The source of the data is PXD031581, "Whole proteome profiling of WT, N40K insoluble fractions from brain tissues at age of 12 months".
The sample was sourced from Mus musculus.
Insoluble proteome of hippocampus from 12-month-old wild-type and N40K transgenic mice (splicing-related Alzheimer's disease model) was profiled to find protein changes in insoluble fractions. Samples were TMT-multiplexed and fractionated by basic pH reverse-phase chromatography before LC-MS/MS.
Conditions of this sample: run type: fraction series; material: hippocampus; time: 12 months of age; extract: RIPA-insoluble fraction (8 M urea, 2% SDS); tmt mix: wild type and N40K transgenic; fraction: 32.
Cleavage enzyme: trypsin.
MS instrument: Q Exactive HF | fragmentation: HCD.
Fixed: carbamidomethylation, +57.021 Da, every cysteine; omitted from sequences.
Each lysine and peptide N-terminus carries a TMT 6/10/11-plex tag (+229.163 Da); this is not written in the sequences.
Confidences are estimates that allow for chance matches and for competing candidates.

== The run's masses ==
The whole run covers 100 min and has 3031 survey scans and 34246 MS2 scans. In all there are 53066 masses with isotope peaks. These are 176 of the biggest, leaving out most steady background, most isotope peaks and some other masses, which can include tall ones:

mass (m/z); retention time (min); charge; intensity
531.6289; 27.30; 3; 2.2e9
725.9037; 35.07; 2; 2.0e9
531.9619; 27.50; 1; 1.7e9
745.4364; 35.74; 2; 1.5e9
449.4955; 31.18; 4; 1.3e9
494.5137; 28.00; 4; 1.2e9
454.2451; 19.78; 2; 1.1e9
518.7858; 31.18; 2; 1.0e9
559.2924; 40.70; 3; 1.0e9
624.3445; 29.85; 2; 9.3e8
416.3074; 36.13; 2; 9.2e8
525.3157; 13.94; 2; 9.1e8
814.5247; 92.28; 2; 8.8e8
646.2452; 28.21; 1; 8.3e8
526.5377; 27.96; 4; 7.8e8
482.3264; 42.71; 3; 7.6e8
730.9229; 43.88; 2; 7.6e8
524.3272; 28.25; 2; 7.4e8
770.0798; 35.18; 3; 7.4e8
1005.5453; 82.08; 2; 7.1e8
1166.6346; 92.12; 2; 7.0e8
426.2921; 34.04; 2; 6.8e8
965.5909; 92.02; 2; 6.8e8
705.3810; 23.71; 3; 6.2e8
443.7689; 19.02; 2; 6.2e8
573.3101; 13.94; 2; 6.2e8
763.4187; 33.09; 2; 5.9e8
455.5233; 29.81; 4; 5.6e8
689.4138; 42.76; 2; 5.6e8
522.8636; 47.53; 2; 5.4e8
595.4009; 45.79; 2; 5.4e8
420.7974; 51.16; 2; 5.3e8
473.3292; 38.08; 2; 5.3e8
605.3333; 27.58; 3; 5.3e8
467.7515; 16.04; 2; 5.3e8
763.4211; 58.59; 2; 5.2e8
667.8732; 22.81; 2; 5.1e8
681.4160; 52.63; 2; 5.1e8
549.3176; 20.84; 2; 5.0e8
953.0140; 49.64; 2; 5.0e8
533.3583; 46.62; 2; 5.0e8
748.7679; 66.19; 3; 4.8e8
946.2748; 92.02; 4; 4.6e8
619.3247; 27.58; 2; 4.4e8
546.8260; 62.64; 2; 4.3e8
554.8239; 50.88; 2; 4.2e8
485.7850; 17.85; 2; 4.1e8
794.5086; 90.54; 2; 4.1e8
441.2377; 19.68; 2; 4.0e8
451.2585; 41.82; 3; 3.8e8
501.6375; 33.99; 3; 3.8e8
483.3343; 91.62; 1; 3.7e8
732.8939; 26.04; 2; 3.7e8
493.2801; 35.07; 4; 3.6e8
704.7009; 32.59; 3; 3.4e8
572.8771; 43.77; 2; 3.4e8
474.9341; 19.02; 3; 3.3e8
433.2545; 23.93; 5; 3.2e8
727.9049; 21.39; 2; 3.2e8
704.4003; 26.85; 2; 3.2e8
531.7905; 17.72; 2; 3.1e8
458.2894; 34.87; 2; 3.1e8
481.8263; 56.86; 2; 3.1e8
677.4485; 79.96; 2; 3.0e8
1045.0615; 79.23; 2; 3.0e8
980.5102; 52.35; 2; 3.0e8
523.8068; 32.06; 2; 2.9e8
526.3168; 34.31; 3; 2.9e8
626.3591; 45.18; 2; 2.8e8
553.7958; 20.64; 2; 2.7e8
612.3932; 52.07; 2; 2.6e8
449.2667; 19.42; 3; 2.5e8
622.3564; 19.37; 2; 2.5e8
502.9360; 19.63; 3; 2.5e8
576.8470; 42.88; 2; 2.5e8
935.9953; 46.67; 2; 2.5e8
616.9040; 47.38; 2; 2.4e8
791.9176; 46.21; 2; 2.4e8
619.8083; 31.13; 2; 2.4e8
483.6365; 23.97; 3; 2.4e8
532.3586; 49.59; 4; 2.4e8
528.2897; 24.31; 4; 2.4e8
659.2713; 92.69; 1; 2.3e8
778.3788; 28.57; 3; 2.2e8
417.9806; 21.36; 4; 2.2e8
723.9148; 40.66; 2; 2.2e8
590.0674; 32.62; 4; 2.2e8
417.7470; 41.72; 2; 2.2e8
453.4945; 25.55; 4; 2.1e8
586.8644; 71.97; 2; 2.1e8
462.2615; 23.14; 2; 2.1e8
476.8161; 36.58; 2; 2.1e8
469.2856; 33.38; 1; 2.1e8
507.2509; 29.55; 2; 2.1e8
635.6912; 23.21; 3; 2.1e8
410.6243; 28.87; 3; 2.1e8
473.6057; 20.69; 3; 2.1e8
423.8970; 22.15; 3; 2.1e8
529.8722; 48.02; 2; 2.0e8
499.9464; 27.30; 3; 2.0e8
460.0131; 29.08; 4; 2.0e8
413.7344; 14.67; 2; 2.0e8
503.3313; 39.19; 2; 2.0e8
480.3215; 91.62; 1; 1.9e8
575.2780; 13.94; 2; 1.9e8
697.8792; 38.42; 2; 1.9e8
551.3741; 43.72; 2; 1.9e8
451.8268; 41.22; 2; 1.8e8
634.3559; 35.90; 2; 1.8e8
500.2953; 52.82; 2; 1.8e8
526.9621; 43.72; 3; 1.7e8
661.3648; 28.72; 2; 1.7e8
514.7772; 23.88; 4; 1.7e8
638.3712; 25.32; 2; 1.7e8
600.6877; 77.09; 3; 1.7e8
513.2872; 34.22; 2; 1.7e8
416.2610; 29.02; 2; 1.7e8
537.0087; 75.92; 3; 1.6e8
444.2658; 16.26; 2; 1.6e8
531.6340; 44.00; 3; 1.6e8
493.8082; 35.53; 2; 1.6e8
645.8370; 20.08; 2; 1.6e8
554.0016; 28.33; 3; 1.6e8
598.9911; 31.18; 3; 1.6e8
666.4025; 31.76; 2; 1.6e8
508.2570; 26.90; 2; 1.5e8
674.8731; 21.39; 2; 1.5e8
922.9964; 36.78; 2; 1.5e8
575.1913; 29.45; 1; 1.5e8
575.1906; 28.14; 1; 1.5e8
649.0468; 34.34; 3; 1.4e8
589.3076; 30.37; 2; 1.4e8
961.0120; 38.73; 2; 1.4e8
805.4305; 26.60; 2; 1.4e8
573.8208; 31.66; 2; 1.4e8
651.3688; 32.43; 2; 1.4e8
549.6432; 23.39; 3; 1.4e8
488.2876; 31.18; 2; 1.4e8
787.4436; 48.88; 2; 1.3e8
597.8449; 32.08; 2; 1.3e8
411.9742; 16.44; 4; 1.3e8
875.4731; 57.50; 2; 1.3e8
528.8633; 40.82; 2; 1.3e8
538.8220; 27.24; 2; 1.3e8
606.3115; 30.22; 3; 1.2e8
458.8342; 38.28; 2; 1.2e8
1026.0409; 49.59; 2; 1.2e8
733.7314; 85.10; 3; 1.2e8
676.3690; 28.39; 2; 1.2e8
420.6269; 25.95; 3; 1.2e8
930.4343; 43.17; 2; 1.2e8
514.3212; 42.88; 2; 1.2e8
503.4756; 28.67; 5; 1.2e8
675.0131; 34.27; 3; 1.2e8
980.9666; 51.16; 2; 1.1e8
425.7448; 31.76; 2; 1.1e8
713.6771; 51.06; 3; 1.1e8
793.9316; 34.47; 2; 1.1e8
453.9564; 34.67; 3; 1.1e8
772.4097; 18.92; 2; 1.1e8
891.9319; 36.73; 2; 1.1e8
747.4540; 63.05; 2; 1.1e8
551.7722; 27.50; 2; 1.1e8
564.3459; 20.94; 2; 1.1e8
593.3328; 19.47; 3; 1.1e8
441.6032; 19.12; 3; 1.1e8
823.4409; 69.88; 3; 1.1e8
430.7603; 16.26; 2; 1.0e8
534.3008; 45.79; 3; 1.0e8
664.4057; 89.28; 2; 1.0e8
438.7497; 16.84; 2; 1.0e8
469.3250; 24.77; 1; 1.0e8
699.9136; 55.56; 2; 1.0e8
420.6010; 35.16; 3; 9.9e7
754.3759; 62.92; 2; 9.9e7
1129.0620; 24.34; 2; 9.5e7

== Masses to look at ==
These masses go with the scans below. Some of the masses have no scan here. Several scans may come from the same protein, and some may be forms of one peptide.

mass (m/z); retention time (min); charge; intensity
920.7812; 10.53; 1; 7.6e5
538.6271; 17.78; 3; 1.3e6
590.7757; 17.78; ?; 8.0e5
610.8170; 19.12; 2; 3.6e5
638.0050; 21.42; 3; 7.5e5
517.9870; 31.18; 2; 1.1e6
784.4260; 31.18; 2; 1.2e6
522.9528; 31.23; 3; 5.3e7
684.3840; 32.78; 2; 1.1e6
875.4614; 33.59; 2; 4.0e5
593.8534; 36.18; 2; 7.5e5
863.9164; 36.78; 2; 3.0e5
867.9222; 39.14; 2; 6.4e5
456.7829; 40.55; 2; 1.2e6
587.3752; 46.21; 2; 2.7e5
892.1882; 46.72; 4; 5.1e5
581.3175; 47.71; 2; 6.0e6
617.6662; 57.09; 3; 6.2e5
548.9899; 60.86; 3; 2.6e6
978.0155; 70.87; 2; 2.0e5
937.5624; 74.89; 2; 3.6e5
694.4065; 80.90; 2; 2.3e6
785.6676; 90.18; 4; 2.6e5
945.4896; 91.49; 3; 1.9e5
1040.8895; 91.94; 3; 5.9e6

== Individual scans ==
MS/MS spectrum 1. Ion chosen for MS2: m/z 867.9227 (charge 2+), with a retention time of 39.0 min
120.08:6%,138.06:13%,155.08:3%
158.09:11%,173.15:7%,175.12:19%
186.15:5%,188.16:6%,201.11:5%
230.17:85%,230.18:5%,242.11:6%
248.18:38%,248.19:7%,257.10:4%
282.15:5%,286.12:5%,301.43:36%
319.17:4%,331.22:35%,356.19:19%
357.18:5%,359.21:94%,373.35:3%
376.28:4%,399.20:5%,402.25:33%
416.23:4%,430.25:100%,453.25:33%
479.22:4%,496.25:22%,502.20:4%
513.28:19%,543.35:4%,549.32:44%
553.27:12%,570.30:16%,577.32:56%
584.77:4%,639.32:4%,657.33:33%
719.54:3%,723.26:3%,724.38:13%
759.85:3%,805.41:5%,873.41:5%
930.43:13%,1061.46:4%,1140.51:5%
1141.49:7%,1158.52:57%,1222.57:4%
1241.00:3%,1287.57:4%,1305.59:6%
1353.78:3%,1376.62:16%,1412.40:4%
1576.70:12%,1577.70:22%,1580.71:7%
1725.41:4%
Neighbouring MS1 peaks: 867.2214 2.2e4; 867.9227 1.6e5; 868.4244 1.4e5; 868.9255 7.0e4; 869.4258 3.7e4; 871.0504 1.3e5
Fragment assignments: {"y1": 175.12, "y3": 319.17, "y4": 416.23, "y5": 513.28, "y6": 570.30, "y7": 657.33, "y9": 873.41, "y10": 930.43, "y11": 1061.46, "y12": 1158.52, "y13": 1305.59, "y14": 1376.62, "b1": 359.21, "b2": 430.25, "b3": 577.32, "b5": 805.41, "b10": 1222.57, "y1-NH3": 158.09, "y4-NH3": 399.20, "y5-NH3": 496.25, "y6-NH3": 553.27, "y7-H2O": 639.32, "y12-H2O": 1140.51, "y12-NH3": 1141.49, "y13-H2O": 1287.57, "a1": 331.22, "a2": 402.25, "a3": 549.32, "int GP": 155.08, "int SGP": 242.11, "int PPS": 282.15, "int PMG": 286.12, "int PMGSE": 502.20, "imm(F)": 120.08, "tag ion": 230.17}
Ranking:
  EAFPMGSESGPPSGR, 99%

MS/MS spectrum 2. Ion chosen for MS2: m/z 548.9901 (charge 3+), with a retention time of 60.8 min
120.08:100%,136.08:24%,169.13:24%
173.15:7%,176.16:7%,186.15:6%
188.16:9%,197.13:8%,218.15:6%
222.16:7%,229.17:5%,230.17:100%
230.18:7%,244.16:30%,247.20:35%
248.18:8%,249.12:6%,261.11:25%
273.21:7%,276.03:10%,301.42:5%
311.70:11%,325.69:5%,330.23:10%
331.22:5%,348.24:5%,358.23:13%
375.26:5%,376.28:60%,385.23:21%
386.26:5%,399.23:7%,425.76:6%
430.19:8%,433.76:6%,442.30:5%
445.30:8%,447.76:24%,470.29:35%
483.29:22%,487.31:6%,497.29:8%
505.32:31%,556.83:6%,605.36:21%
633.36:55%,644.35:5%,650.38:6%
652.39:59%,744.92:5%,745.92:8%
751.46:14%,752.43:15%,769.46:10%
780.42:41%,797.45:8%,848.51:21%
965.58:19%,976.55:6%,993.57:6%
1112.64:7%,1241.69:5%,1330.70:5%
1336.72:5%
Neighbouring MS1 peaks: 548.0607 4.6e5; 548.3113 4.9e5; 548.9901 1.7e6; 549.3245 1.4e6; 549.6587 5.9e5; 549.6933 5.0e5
Fragment assignments: {"y1": 376.28, "y2": 505.32, "y3": 652.39, "y4": 751.46, "y5": 848.51, "b1": 331.22, "b2++": 244.16, "b3": 650.38, "b3++": 325.69, "b4": 797.45, "b4++": 399.23, "b5++": 447.76, "b6": 993.57, "b6++": 497.29, "y2-H2O": 487.31, "b2-NH3": 470.29, "b3-NH3": 633.36, "b4-NH3": 780.42, "b6-NH3": 976.55, "a4": 769.46, "a6": 965.58, "int PV-CO": 169.13, "int PV": 197.13, "imm(F)": 120.08, "imm(Y)": 136.08, "tag ion": 230.17}
Ranking:
  TRYFPVFEK, 99%

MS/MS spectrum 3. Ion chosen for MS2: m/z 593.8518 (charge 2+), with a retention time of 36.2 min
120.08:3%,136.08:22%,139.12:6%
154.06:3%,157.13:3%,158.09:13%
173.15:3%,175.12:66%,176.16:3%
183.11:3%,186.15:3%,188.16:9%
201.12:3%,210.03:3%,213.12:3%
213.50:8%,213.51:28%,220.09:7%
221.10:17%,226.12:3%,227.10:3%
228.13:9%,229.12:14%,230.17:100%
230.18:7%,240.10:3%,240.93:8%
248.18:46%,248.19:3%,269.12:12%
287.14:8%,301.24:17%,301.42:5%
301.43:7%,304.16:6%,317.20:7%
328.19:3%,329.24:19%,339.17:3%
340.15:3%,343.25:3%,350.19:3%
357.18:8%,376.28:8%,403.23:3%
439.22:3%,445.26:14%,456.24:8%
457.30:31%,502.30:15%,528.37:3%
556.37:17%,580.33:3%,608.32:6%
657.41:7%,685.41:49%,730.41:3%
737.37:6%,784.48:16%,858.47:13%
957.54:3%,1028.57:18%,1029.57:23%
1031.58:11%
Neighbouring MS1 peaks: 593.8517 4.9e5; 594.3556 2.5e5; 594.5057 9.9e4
Fragment assignments: {"y1": 175.12, "y2": 304.16, "y3": 403.23, "y4": 502.30, "y6": 730.41, "y7": 858.47, "b1": 329.24, "b2": 457.30, "b3": 556.37, "b4": 685.41, "b5": 784.48, "y1-NH3": 158.09, "y2-NH3": 287.14, "a1": 301.24, "a3": 528.37, "a4": 657.41, "int VQ[Deamidated]V": 328.19, "int QVQ[Deamidated]": 357.18, "int QVQ[Deamidated]V": 456.24, "tag ion": 230.17}
Ranking:
  VQVQ[Deamidated]VVER, 99%

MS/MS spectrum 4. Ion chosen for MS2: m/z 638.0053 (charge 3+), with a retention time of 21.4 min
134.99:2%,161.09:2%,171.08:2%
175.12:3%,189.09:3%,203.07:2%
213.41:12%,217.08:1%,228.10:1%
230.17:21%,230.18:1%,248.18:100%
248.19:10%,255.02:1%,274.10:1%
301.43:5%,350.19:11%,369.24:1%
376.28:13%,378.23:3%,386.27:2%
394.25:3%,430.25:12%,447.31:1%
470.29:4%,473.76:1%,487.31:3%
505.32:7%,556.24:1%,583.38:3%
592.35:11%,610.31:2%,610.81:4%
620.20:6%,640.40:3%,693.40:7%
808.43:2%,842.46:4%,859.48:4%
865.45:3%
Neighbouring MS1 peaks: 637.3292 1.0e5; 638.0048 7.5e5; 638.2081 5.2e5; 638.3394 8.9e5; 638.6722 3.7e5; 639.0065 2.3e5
Fragment assignments: {"y1": 376.28, "y2": 505.32, "y3": 592.35, "y4": 693.40, "y5": 808.43, "y6": 865.45, "b1": 386.27, "b6": 859.48, "b6++": 430.25, "b7++": 473.76, "b10++": 610.31, "y2-H2O": 487.31, "b2-NH3": 470.29, "b3-NH3": 583.38, "b4-NH3": 640.40, "b6-NH3": 842.46, "int TGD": 274.10, "tag ion": 230.17}
Ranking:
  RTLGSDSTGDTSEK, 99%

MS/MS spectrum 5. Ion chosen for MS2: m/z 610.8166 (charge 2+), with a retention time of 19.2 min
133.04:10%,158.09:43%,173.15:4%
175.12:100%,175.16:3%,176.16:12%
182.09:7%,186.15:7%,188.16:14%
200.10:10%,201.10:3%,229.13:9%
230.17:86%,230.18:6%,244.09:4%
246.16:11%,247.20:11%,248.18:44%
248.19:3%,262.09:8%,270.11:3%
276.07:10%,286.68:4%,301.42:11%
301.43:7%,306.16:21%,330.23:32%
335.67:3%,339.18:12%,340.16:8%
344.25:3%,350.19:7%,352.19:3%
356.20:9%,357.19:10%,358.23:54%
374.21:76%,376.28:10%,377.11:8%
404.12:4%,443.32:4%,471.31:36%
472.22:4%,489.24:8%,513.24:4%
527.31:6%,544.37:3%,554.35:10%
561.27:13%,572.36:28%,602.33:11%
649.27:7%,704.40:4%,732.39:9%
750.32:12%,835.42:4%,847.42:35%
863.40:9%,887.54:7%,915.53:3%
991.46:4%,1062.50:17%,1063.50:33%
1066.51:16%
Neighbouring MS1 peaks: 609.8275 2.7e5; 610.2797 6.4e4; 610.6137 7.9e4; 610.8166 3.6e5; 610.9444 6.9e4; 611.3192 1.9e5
Fragment assignments: {"y1": 175.12, "y2": 246.16, "y3": 374.21, "y4": 489.24, "y5": 649.27, "y6": 750.32, "y7": 863.40, "b1": 358.23, "b2": 471.31, "b3": 572.36, "b4": 732.39, "b5": 847.42, "y1-NH3": 158.09, "y2-NH3": 229.13, "y3-H2O": 356.20, "y3-NH3": 357.19, "y4-NH3": 472.22, "b3-H2O": 554.35, "a1": 330.23, "a2": 443.32, "a3": 544.37, "a4": 704.40, "int QA": 200.10, "int DQ": 244.09, "int TC": 262.09, "int CD": 276.07, "int TCD": 377.11, "int CDQ": 404.12, "imm(C(cam))": 133.04, "tag ion": 230.17}
Ranking:
  QLTCDQAR, 99%

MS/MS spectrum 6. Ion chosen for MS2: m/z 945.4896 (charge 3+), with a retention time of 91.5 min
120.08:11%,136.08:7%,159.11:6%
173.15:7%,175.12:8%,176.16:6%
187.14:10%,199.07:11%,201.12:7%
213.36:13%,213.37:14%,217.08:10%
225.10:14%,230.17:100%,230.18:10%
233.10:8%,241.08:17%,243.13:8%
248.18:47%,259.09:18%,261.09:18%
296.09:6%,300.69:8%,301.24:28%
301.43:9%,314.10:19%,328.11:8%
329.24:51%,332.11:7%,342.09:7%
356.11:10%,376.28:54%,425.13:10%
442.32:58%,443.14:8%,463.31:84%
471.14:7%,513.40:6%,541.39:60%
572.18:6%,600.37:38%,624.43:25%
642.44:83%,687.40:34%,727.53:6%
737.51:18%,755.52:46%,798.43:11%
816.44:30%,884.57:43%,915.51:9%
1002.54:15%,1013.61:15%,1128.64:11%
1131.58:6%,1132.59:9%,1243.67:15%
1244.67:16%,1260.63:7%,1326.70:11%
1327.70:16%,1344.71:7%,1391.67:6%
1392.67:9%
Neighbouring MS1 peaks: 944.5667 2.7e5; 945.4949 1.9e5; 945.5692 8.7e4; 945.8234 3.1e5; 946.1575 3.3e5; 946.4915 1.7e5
Fragment assignments: {"y1": 376.28, "y2": 463.31, "y3": 600.37, "y3++": 300.69, "y4": 687.40, "y5": 816.44, "y6": 915.51, "y7": 1002.54, "y8": 1131.58, "y9": 1260.63, "y10": 1391.67, "b1": 329.24, "b2": 442.32, "b3": 541.39, "b4": 642.44, "b5": 755.52, "b6": 884.57, "b7": 1013.61, "b8": 1128.64, "b9": 1243.67, "b10": 1344.71, "y5-H2O": 798.43, "b4-H2O": 624.43, "b5-H2O": 737.51, "b10-H2O": 1326.70, "a1": 301.24, "a3": 513.40, "a5": 727.53, "int DT-H2O": 199.07, "int VT": 201.12, "int DT": 217.08, "int SH": 225.10, "int ME-CO": 233.10, "int EE-H2O": 241.08, "int IE": 243.13, "int EE": 259.09, "int ME": 261.09, "int DDT-H2O": 314.10, "int DDT": 332.11, "tag ion": 230.17, "y8 isotope": 1132.59, "b9 isotope": 1244.67, "b10-H2O isotope": 1327.70, "y10 isotope": 1392.67}
Ranking:
  VLVTIEEDDTVMEESVESHSK, 99%

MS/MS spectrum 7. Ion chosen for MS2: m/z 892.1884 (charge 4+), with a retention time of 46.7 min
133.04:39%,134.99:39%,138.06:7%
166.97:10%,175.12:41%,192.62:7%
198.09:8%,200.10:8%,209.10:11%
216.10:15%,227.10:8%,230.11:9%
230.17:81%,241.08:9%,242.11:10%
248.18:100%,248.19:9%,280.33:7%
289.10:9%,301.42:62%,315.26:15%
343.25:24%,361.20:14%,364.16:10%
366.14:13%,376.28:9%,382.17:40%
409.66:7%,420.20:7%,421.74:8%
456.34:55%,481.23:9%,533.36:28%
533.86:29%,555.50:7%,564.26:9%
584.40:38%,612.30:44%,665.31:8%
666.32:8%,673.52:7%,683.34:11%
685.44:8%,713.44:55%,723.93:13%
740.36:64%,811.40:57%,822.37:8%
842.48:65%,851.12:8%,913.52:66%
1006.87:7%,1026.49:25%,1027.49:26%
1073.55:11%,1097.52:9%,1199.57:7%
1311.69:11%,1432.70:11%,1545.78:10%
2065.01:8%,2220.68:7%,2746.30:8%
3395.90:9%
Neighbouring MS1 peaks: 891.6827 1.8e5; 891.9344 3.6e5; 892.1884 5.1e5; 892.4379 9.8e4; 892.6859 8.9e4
Fragment assignments: {"y1": 175.12, "y2": 361.20, "y5": 612.30, "y6": 683.34, "y7": 740.36, "y8": 811.40, "y10": 1026.49, "y11": 1097.52, "b1": 343.25, "b2": 456.34, "b3": 584.40, "b4": 713.44, "b5": 842.48, "b6": 913.52, "b7": 1073.55, "y3-NH3": 481.23, "y6-NH3": 666.32, "a1": 315.26, "a4": 685.44, "int SQ-H2O": 198.09, "int AQ": 200.10, "int HA": 209.10, "int SQ": 216.10, "int PE": 227.10, "int QT": 230.11, "int CQ": 289.10, "int PEH": 364.16, "imm(C(cam))": 133.04, "tag ion": 230.17, "y10 isotope": 1027.49}
Ranking:
  ILQEEACQTEIPEHAQTASTASQAGAGGHWR picked at isotope +2, 95%

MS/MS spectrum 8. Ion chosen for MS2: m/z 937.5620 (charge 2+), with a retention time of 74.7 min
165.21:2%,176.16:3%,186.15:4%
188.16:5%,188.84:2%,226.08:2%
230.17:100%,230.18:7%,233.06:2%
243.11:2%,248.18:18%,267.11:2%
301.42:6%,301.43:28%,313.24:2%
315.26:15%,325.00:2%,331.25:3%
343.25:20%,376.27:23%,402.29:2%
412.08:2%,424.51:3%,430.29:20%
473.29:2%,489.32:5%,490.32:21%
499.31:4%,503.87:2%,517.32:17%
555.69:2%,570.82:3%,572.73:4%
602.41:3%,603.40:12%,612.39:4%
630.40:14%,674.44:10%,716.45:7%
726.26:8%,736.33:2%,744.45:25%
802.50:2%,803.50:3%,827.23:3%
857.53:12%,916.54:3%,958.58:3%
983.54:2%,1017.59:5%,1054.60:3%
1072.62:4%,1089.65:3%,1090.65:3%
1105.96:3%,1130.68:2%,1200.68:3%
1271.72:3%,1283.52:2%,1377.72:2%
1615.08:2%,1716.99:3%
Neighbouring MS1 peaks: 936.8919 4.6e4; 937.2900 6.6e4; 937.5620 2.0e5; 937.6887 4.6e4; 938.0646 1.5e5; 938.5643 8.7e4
Fragment assignments: {"y1": 376.27, "y2": 490.32, "y3": 603.40, "y4": 674.44, "y5": 802.50, "y6": 916.54, "y7": 1017.59, "y8": 1130.68, "b1": 343.25, "b2": 430.29, "b3": 517.32, "b4": 630.40, "b5": 744.45, "b6": 857.53, "b7": 958.58, "b8": 1072.62, "b9": 1200.68, "b10": 1271.72, "y2-NH3": 473.29, "b3-H2O": 499.31, "b4-H2O": 612.39, "b8-H2O": 1054.60, "a1": 315.26, "a2": 402.29, "a3": 489.32, "a4": 602.41, "a5": 716.45, "int NQ": 243.11, "tag ion": 230.17}
Ranking:
  LSSLNLTNQALNK, 99%

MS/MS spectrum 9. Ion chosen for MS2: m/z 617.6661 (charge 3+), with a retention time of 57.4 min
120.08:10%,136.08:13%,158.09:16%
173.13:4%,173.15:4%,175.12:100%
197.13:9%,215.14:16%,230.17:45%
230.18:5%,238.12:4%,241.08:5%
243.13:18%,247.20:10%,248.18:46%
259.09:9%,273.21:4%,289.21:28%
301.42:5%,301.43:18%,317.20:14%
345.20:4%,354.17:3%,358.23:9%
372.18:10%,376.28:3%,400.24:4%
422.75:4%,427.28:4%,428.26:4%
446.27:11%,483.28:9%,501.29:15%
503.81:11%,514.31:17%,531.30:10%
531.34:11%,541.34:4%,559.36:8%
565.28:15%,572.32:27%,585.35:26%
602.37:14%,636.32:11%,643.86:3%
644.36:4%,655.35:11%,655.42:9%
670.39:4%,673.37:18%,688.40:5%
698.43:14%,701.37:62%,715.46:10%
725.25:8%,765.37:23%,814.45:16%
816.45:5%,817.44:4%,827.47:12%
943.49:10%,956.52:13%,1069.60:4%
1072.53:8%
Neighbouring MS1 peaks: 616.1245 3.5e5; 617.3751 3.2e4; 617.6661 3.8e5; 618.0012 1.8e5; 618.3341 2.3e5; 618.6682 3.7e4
Fragment assignments: {"y1": 175.12, "y4": 531.34, "y5": 602.37, "y6": 715.46, "y6++": 358.23, "y7++": 422.75, "y11++": 643.86, "b1": 317.20, "b3": 565.28, "b4": 636.32, "b5": 765.37, "y1-NH3": 158.09, "y3-NH3": 427.28, "y4-NH3": 514.31, "y5-NH3": 585.35, "y6-NH3": 698.43, "y7-NH3": 827.47, "y8-NH3": 956.52, "y9-NH3": 1069.60, "b2-CH4SO": 400.24, "b3-CH4SO": 501.29, "b4-CH4SO": 572.32, "b5-CH4SO": 701.37, "b6-CH4SO": 814.45, "b7-CH4SO": 943.49, "b8-CH4SO": 1072.53, "a1": 289.21, "int EL-CO": 215.14, "int EE-H2O": 241.08, "int EL": 243.13, "int EE": 259.09, "int ELE-H2O": 354.17, "int ELE": 372.18, "int ASIR": 428.26, "tag ion": 230.17, "y11++ isotope": 644.36}
Ranking:
  SM[Oxidation]TAELEELASIRR, 99%

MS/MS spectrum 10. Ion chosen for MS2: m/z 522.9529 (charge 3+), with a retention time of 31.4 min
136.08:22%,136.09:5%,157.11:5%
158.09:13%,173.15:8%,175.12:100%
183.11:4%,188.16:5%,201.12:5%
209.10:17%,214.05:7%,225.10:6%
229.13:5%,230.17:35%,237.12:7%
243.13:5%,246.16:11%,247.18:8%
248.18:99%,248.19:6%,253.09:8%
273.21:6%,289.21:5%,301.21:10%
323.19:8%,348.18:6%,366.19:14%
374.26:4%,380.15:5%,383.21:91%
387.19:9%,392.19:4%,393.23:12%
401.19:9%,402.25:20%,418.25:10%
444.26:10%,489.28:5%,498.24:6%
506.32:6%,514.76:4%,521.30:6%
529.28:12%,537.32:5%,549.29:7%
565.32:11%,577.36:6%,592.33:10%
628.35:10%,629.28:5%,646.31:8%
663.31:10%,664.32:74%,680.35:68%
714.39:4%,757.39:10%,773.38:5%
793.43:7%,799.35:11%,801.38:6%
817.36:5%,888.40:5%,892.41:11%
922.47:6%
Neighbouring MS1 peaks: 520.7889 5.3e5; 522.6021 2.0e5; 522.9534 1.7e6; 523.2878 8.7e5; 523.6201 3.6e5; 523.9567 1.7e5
Fragment assignments: {"y1": 175.12, "y5++": 323.19, "y7++": 444.26, "b1": 301.21, "b2": 402.25, "b3": 565.32, "b4": 680.35, "b5": 793.43, "b6": 922.47, "y1-H2O": 157.11, "y1-NH3": 158.09, "y4-NH3": 529.28, "y5-NH3": 628.35, "y6-NH3": 757.39, "a1": 273.21, "a2": 374.26, "a3": 537.32, "int TYD": 380.15, "imm(Y)": 136.08, "tag ion": 230.17}
Ranking:
  ATYDIEVNTRR, 99%

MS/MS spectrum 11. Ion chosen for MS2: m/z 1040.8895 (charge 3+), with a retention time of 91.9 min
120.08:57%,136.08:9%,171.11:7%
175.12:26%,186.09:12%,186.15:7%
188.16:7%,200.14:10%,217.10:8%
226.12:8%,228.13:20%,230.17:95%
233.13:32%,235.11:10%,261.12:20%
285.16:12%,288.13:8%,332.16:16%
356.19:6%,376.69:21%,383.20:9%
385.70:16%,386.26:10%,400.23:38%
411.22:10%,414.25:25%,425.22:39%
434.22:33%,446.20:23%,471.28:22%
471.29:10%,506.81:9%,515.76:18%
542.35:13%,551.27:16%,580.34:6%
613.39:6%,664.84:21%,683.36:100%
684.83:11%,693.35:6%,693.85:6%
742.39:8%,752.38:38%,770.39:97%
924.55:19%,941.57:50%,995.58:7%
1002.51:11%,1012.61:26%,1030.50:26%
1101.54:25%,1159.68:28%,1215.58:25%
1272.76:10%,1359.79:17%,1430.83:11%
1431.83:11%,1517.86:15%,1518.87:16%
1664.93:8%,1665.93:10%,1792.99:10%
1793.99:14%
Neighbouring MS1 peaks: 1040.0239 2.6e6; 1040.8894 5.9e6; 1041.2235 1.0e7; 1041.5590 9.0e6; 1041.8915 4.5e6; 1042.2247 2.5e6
Fragment assignments: {"y1": 175.12, "y3": 400.23, "y6": 941.57, "y6++": 471.29, "y7": 1012.61, "y7++": 506.81, "y8": 1159.68, "y8++": 580.34, "y9": 1272.76, "y10": 1359.79, "y11": 1430.83, "y12": 1517.86, "y13": 1664.93, "y15": 1792.99, "b2": 414.25, "b3": 471.28, "b5": 683.36, "b6": 770.39, "b8": 1030.50, "b9": 1101.54, "b10": 1215.58, "y3-NH3": 383.20, "y6-NH3": 924.55, "y7-NH3": 995.58, "b6-H2O": 752.38, "a2": 386.26, "a6": 742.39, "a8": 1002.51, "int LG": 171.11, "int AN": 186.09, "int NL-CO": 200.14, "int PQ": 226.12, "int NL": 228.13, "int PY-CO": 233.13, "int YA": 235.11, "int PY": 261.12, "int NLG": 285.16, "int PYA": 332.16, "int ANLG": 356.19, "int PYAN": 446.20, "int PSK": 542.35, "int APSK": 613.39, "imm(F)": 120.08, "imm(Y)": 136.08, "tag ion": 230.17, "y11 isotope": 1431.83, "y12 isotope": 1518.87, "y13 isotope": 1665.93, "y15 isotope": 1793.99}
Ranking:
  PSGPDSPYANLGAFSASLFAPSKPQR, 99%

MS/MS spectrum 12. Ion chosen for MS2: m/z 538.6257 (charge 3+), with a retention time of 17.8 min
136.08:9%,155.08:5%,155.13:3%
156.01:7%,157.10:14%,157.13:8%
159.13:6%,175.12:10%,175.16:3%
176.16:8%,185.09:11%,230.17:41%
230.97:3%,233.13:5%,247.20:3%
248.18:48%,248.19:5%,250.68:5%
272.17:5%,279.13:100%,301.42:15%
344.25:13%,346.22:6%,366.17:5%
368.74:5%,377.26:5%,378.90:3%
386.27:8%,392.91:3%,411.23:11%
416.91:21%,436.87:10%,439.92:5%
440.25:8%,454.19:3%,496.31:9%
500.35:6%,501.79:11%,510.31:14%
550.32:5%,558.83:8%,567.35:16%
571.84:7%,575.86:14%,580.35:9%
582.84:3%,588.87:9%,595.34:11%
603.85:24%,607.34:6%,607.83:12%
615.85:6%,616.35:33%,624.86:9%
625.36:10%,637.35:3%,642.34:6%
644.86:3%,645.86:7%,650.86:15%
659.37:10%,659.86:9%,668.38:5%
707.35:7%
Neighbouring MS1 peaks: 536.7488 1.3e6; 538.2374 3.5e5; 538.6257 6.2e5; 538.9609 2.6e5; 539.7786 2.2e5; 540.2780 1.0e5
Fragment assignments: none made
Ranking: unidentified

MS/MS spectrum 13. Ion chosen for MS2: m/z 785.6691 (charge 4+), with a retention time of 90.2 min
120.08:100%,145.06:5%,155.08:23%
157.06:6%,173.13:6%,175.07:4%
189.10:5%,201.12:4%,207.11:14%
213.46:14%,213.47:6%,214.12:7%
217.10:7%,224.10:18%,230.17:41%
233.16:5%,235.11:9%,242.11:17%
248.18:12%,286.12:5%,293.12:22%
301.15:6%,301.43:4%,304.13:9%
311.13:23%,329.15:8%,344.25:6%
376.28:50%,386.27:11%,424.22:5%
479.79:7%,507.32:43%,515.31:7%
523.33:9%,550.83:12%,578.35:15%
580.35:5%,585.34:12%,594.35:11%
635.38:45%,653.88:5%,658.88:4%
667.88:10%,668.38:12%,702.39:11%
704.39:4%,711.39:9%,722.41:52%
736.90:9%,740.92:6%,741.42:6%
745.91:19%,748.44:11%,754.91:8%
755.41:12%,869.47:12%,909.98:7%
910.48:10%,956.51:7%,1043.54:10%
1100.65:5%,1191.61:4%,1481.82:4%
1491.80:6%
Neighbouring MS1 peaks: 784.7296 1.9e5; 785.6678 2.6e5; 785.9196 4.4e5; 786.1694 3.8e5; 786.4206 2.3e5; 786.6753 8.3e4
Fragment assignments: {"y1": 376.28, "y2": 507.32, "y3": 578.35, "y4": 635.38, "y5": 722.41, "y6": 869.47, "y7": 956.51, "y8": 1043.54, "b1": 386.27, "b2": 523.33, "b4": 748.44, "b6++": 479.79, "b7++": 515.31, "b8": 1100.65, "b8++": 550.83, "b9++": 594.35, "b10++": 667.88, "b11++": 711.39, "b12++": 754.91, "y5-H2O": 704.39, "b9-H2O++": 585.34, "b10-H2O++": 658.88, "b11-H2O++": 702.39, "b12-NH3": 1491.80, "b12-H2O++": 745.91, "b16-H2O++": 909.98, "b16-NH3++": 910.48, "int GS": 145.06, "int PG": 155.08, "int SS-H2O": 157.06, "int SL-CO": 173.13, "int SS": 175.07, "int SL": 201.12, "int SF-CO": 207.11, "int SF-H2O": 217.10, "int SPG-H2O": 224.10, "int SF": 235.11, "int SPG": 242.11, "int SSPG": 329.15, "imm(F)": 120.08, "tag ion": 230.17, "b10++ isotope": 668.38, "b12++ isotope": 755.41}
Ranking:
  RHPQPLAASFSSPGSSLFSSFSGAMK, 99%

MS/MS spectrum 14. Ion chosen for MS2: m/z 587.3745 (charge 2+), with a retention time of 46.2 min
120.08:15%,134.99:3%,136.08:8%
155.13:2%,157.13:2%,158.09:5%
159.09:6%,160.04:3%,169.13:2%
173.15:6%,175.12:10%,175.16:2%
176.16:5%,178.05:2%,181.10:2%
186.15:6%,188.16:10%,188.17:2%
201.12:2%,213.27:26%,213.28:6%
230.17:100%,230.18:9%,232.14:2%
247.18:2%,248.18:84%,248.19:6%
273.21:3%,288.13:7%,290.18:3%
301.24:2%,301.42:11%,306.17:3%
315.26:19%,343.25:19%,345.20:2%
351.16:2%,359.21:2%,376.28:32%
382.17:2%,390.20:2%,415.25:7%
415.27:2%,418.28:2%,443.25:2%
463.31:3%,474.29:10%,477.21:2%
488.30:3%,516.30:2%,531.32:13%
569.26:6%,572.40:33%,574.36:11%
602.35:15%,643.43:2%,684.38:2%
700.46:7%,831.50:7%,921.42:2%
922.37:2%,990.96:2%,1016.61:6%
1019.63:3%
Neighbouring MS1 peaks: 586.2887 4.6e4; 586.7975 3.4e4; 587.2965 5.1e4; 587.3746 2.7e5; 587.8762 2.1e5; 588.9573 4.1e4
Fragment assignments: {"y1": 376.28, "y3": 572.40, "y4": 643.43, "y5": 700.46, "y6": 831.50, "b1": 343.25, "b2": 474.29, "b3": 531.32, "b4": 602.35, "a1": 315.26, "a4": 574.36, "tag ion": 230.17}
Ranking:
  LMGAPVK, 98%

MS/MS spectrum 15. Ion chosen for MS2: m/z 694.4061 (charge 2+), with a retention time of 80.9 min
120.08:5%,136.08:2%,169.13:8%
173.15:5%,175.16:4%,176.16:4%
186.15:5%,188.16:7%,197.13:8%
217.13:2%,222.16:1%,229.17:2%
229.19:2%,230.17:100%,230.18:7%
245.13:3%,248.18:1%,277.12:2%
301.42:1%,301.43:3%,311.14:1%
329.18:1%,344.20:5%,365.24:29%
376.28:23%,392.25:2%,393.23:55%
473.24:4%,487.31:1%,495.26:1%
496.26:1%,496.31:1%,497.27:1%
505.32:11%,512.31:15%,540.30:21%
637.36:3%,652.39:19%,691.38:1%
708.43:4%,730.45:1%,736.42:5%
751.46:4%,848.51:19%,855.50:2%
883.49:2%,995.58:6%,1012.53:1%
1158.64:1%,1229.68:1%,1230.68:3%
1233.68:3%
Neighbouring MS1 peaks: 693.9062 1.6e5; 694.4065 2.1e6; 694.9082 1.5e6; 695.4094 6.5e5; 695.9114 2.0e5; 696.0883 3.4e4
Relative to scan 2, this peptide measures about 257.15 Da lighter. Shared peaks include scan 2's y1, y2, y3, y4 and y5. Shifted by that mass: scan 2's b3 to 393.23 (b1 here), b4 to 540.30 (b2 here), b6 to 736.42 (b4 here).
Fragment assignments: {"y1": 376.28, "y2": 505.32, "y3": 652.39, "y4": 751.46, "y5": 848.51, "y6": 995.58, "b1": 393.23, "b2": 540.30, "b3": 637.36, "b4": 736.42, "b5": 883.49, "b6": 1012.53, "y2-H2O": 487.31, "a1": 365.24, "a2": 512.31, "a4": 708.43, "a5": 855.50, "int PV-CO": 169.13, "int PV": 197.13, "int FP-CO": 217.13, "int FP": 245.13, "int FE": 277.12, "int FPV": 344.20, "int PVFE": 473.24, "imm(F)": 120.08, "imm(Y)": 136.08, "tag ion": 230.17}
Ranking:
  YFPVFEK, 99%

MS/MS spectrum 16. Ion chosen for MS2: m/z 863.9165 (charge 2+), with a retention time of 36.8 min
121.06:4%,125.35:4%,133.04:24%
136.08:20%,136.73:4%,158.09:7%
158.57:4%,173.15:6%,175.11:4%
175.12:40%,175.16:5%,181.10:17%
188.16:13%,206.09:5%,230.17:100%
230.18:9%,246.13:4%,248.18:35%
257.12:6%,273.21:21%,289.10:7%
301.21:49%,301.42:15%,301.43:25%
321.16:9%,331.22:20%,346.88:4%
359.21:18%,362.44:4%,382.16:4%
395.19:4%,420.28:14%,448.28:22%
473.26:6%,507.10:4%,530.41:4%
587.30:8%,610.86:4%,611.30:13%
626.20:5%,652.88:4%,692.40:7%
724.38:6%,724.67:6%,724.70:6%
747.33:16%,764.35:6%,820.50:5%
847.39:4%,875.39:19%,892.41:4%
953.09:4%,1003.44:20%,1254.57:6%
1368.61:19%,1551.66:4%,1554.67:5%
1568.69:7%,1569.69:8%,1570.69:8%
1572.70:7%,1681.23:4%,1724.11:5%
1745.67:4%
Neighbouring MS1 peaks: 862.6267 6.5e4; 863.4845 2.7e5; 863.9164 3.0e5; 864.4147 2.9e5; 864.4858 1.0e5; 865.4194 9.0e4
Fragment assignments: {"y1": 175.12, "y4": 611.30, "y5": 724.38, "y10": 1254.57, "y11": 1368.61, "b1": 359.21, "b2": 473.26, "b4": 587.30, "b5": 747.33, "b6": 875.39, "b7": 1003.44, "y1-NH3": 158.09, "y2-NH3": 321.16, "a1": 331.22, "a6": 847.39, "imm(C(cam))": 133.04, "imm(Y)": 136.08, "tag ion": 230.17}
Ranking:
  ENGGCQQLCLYR, 99%

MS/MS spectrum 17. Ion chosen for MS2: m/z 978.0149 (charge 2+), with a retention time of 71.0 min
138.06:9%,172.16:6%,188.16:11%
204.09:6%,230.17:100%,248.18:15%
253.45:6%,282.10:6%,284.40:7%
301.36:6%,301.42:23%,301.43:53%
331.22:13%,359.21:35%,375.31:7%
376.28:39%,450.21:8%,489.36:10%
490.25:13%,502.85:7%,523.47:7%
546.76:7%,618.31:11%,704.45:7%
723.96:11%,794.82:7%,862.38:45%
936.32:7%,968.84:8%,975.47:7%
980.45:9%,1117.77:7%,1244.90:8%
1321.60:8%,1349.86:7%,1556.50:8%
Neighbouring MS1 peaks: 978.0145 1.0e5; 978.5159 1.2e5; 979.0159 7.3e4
Fragment assignments: {"y1": 376.28, "y2": 489.36, "y4": 704.45, "b1": 359.21, "b2": 490.25, "b3": 618.31, "b5": 862.38, "b6": 975.47, "a1": 331.22, "tag ion": 230.17}
Ranking:
  EMQEDIFESQLK, 99%

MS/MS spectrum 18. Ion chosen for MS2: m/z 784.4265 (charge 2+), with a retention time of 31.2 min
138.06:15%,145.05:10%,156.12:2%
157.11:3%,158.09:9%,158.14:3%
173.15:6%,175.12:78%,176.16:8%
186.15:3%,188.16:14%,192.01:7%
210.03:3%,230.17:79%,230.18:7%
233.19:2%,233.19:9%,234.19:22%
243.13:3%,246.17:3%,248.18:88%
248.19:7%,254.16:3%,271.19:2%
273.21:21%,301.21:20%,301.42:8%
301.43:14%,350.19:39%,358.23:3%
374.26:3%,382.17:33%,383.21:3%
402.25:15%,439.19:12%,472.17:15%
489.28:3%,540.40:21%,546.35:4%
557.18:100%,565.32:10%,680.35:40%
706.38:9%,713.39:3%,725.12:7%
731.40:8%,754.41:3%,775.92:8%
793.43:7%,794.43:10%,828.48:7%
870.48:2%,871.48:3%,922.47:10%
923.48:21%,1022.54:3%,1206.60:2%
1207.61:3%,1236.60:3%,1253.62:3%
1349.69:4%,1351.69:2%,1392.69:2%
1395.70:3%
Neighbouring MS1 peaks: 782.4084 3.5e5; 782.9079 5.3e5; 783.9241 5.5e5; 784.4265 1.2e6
Fragment assignments: {"y1": 175.12, "b1": 301.21, "b2": 402.25, "b3": 565.32, "b4": 680.35, "b5": 793.43, "b6": 922.47, "y1-H2O": 157.11, "y1-NH3": 158.09, "y7-NH3": 870.48, "a1": 273.21, "a2": 374.26, "tag ion": 230.17, "b5 isotope": 794.43, "y7-NH3 isotope": 871.48, "b6 isotope": 923.48}
Ranking:
  ATYDIEVNTRR picked at isotope +1, 99%

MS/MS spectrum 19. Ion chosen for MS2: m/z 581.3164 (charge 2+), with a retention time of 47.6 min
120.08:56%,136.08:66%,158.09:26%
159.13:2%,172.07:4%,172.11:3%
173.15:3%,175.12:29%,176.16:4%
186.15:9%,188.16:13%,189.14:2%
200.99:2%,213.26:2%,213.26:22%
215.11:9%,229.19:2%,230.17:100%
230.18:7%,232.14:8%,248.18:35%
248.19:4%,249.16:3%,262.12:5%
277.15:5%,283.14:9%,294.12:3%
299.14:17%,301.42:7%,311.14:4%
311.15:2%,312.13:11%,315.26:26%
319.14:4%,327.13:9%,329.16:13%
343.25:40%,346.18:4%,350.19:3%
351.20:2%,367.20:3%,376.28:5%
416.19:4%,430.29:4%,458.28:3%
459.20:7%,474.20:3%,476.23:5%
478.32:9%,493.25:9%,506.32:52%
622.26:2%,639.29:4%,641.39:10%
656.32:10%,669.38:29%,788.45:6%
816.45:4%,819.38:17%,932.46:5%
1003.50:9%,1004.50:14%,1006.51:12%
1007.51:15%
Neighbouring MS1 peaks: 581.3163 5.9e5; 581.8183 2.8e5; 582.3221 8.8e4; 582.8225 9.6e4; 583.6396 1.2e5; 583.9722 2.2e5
Fragment assignments: {"y1": 175.12, "y2": 232.14, "y3": 346.18, "y4": 493.25, "y5": 656.32, "y6": 819.38, "b1": 343.25, "b2": 506.32, "b3": 669.38, "b4": 816.45, "y1-NH3": 158.09, "y2-NH3": 215.11, "y3-NH3": 329.16, "y4-NH3": 476.23, "y5-NH3": 639.29, "a1": 315.26, "a2": 478.32, "a3": 641.39, "a4": 788.45, "int NG": 172.07, "int FN": 262.12, "int YF-CO": 283.14, "int YY-CO": 299.14, "int YF": 311.14, "int FNG": 319.14, "int YY": 327.13, "int YYF": 474.20, "imm(F)": 120.08, "imm(Y)": 136.08, "tag ion": 230.17}
Ranking:
  LYYFNGR, 99%

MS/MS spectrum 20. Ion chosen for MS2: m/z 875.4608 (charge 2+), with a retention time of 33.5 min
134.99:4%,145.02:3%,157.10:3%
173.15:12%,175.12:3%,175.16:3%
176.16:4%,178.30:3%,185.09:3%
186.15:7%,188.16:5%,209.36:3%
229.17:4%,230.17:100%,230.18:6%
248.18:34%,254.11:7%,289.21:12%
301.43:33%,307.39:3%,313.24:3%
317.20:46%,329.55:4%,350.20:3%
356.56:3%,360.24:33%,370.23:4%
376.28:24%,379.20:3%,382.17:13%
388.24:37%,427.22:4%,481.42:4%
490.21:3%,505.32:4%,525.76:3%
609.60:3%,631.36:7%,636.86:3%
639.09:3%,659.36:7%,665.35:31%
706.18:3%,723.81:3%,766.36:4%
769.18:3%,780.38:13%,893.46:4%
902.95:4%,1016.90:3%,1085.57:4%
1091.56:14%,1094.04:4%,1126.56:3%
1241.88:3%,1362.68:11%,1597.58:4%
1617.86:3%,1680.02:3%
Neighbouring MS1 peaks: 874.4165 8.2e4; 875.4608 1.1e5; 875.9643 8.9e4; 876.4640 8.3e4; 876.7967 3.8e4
Fragment assignments: {"y1": 376.28, "y2": 505.32, "y3": 665.35, "y4": 780.38, "y5": 893.46, "y7": 1091.56, "y10": 1362.68, "b1": 317.20, "b2": 388.24, "b5": 659.36, "b9": 1085.57, "b2-H2O": 370.23, "a1": 289.21, "a2": 360.24, "a5": 631.36, "int PS-CO": 157.10, "int PS": 185.09, "int PTLD": 427.22, "tag ion": 230.17}
Ranking:
  SAPSSPTLDCEK, 99%

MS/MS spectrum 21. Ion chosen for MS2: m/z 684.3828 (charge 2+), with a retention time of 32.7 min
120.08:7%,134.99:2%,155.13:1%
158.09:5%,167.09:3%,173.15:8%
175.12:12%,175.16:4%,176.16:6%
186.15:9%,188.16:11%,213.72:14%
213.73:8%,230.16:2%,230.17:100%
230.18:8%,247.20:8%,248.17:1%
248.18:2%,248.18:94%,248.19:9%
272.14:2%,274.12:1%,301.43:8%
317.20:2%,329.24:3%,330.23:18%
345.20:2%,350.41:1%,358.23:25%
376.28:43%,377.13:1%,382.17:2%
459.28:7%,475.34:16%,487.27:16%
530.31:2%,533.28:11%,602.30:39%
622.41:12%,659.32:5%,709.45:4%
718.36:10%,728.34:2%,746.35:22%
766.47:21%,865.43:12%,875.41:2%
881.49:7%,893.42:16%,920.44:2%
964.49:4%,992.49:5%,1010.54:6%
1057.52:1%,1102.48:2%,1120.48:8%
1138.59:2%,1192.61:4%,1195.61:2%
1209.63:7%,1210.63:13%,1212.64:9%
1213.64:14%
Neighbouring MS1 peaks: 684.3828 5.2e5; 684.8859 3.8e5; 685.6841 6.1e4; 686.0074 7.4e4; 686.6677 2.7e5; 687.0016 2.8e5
Fragment assignments: {"y1": 376.28, "y2": 475.34, "y3": 622.41, "y4": 709.45, "y5": 766.47, "y6": 881.49, "y7": 1010.54, "b1": 358.23, "b2": 487.27, "b3": 602.30, "b4": 659.32, "b5": 746.35, "b6": 893.42, "b7": 992.49, "b5-H2O": 728.34, "b6-H2O": 875.41, "a1": 330.23, "a2": 459.28, "a5": 718.36, "a6": 865.43, "a7": 964.49, "imm(F)": 120.08, "tag ion": 230.17}
Ranking:
  QEDGSFVK, 99%

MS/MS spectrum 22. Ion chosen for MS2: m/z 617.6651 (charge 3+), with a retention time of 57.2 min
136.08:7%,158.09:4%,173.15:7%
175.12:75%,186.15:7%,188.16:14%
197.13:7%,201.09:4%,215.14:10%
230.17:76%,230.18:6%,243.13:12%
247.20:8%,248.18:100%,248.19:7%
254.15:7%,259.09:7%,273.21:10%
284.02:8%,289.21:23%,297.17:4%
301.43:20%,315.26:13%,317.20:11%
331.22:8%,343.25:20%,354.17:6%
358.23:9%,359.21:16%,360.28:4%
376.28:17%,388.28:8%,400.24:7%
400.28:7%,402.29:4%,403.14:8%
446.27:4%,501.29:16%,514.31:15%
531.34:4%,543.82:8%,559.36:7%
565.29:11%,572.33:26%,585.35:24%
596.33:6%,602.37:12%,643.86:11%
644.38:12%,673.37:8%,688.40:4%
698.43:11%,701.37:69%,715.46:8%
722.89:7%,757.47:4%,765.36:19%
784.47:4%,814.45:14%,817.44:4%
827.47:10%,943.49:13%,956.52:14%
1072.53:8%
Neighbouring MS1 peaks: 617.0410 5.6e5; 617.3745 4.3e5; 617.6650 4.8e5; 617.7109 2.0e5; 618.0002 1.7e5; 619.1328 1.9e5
Same precursor as scan 9 and at about the same time. The peaks in common include that scan's b3, b5, y1, y4, y5, y6, y6++ and y11++.
Fragment assignments: {"y1": 175.12, "y2": 331.22, "y4": 531.34, "y5": 602.37, "y6": 715.46, "y6++": 358.23, "y9++": 543.82, "y11++": 643.86, "b1": 317.20, "b3": 565.29, "b5": 765.36, "y1-NH3": 158.09, "y4-NH3": 514.31, "y5-NH3": 585.35, "y6-NH3": 698.43, "y7-NH3": 827.47, "y8-NH3": 956.52, "b2-CH4SO": 400.24, "b3-CH4SO": 501.29, "b4-CH4SO": 572.33, "b5-CH4SO": 701.37, "b6-CH4SO": 814.45, "b7-CH4SO": 943.49, "b8-CH4SO": 1072.53, "a1": 289.21, "prec-CH4SO+++": 596.33, "tag ion": 230.17}
Ranking:
  SM[Oxidation]TAELEELASIRR, 99%

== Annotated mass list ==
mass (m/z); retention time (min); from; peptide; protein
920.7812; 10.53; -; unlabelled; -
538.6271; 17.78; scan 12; unlabelled; -
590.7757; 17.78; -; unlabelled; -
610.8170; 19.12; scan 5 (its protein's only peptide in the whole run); QLTCDQAR; Reck (rests on one peptide)
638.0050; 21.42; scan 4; RTLGSDSTGDTSEK; Arvcf
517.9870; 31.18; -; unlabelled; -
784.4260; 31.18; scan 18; ATYDIEVNTRR picked at isotope +1; Flot1
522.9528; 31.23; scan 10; ATYDIEVNTRR; Flot1
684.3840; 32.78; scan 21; QEDGSFVK; Tyro3
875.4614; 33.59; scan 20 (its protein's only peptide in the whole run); SAPSSPTLDCEK; Ndel1 (rests on one peptide)
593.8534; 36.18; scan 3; VQVQ[Deamidated]VVER; Flot1
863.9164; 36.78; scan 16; ENGGCQQLCLYR; Lrp1b
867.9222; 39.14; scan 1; EAFPMGSESGPPSGR; Arvcf
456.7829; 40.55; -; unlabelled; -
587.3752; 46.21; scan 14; LMGAPVK; Tyro3
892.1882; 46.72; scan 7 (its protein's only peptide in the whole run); ILQEEACQTEIPEHAQTASTASQAGAGGHWR picked at isotope +2; Gprin2 (rests on one peptide)
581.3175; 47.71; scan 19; LYYFNGR; Gsta4
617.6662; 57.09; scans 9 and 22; SM[Oxidation]TAELEELASIRR; Shank3
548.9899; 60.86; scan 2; TRYFPVFEK; Gsta4
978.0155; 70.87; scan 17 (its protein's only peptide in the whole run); EMQEDIFESQLK; Cep120 (rests on one peptide)
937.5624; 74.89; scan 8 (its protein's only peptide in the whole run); LSSLNLTNQALNK; C2cd5 (rests on one peptide)
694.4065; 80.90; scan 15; YFPVFEK; Gsta4
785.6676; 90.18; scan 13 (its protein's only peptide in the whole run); RHPQPLAASFSSPGSSLFSSFSGAMK; Syn3 (rests on one peptide)
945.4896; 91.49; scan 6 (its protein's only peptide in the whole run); VLVTIEEDDTVMEESVESHSK; Nans (rests on one peptide)
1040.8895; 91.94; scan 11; PSGPDSPYANLGAFSASLFAPSKPQR; Shank3

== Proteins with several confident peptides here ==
- Scans 1 and 4: 2 peptides of Splicing regulator ARVCF (Arvcf, P98203). These scans cover residues 236-250 and 910-923 of its 962 residues.
- Scans 2, 15 and 19: 3 peptides of Glutathione S-transferase A4 (Gsta4, P24472). These scans cover residues 7-13 and 130-138 of its 222 residues.
- Scans 3, 10 and 18: 2 peptides of Flotillin-1 (Flot1, O08917). These scans cover residues 221-231 and 254-261 of its 428 residues.
- Scans 9, 11 and 22: 2 peptides of SH3 and multiple ankyrin repeat domains protein 3 (Shank3, Q4ACU6). These scans cover residues 694-707 and 923-948 of its 1730 residues.
- Scans 14 and 21: 2 peptides of Tyrosine-protein kinase receptor TYRO3 (Tyro3, P55144). These scans cover residues 35-41 and 529-536 of its 880 residues.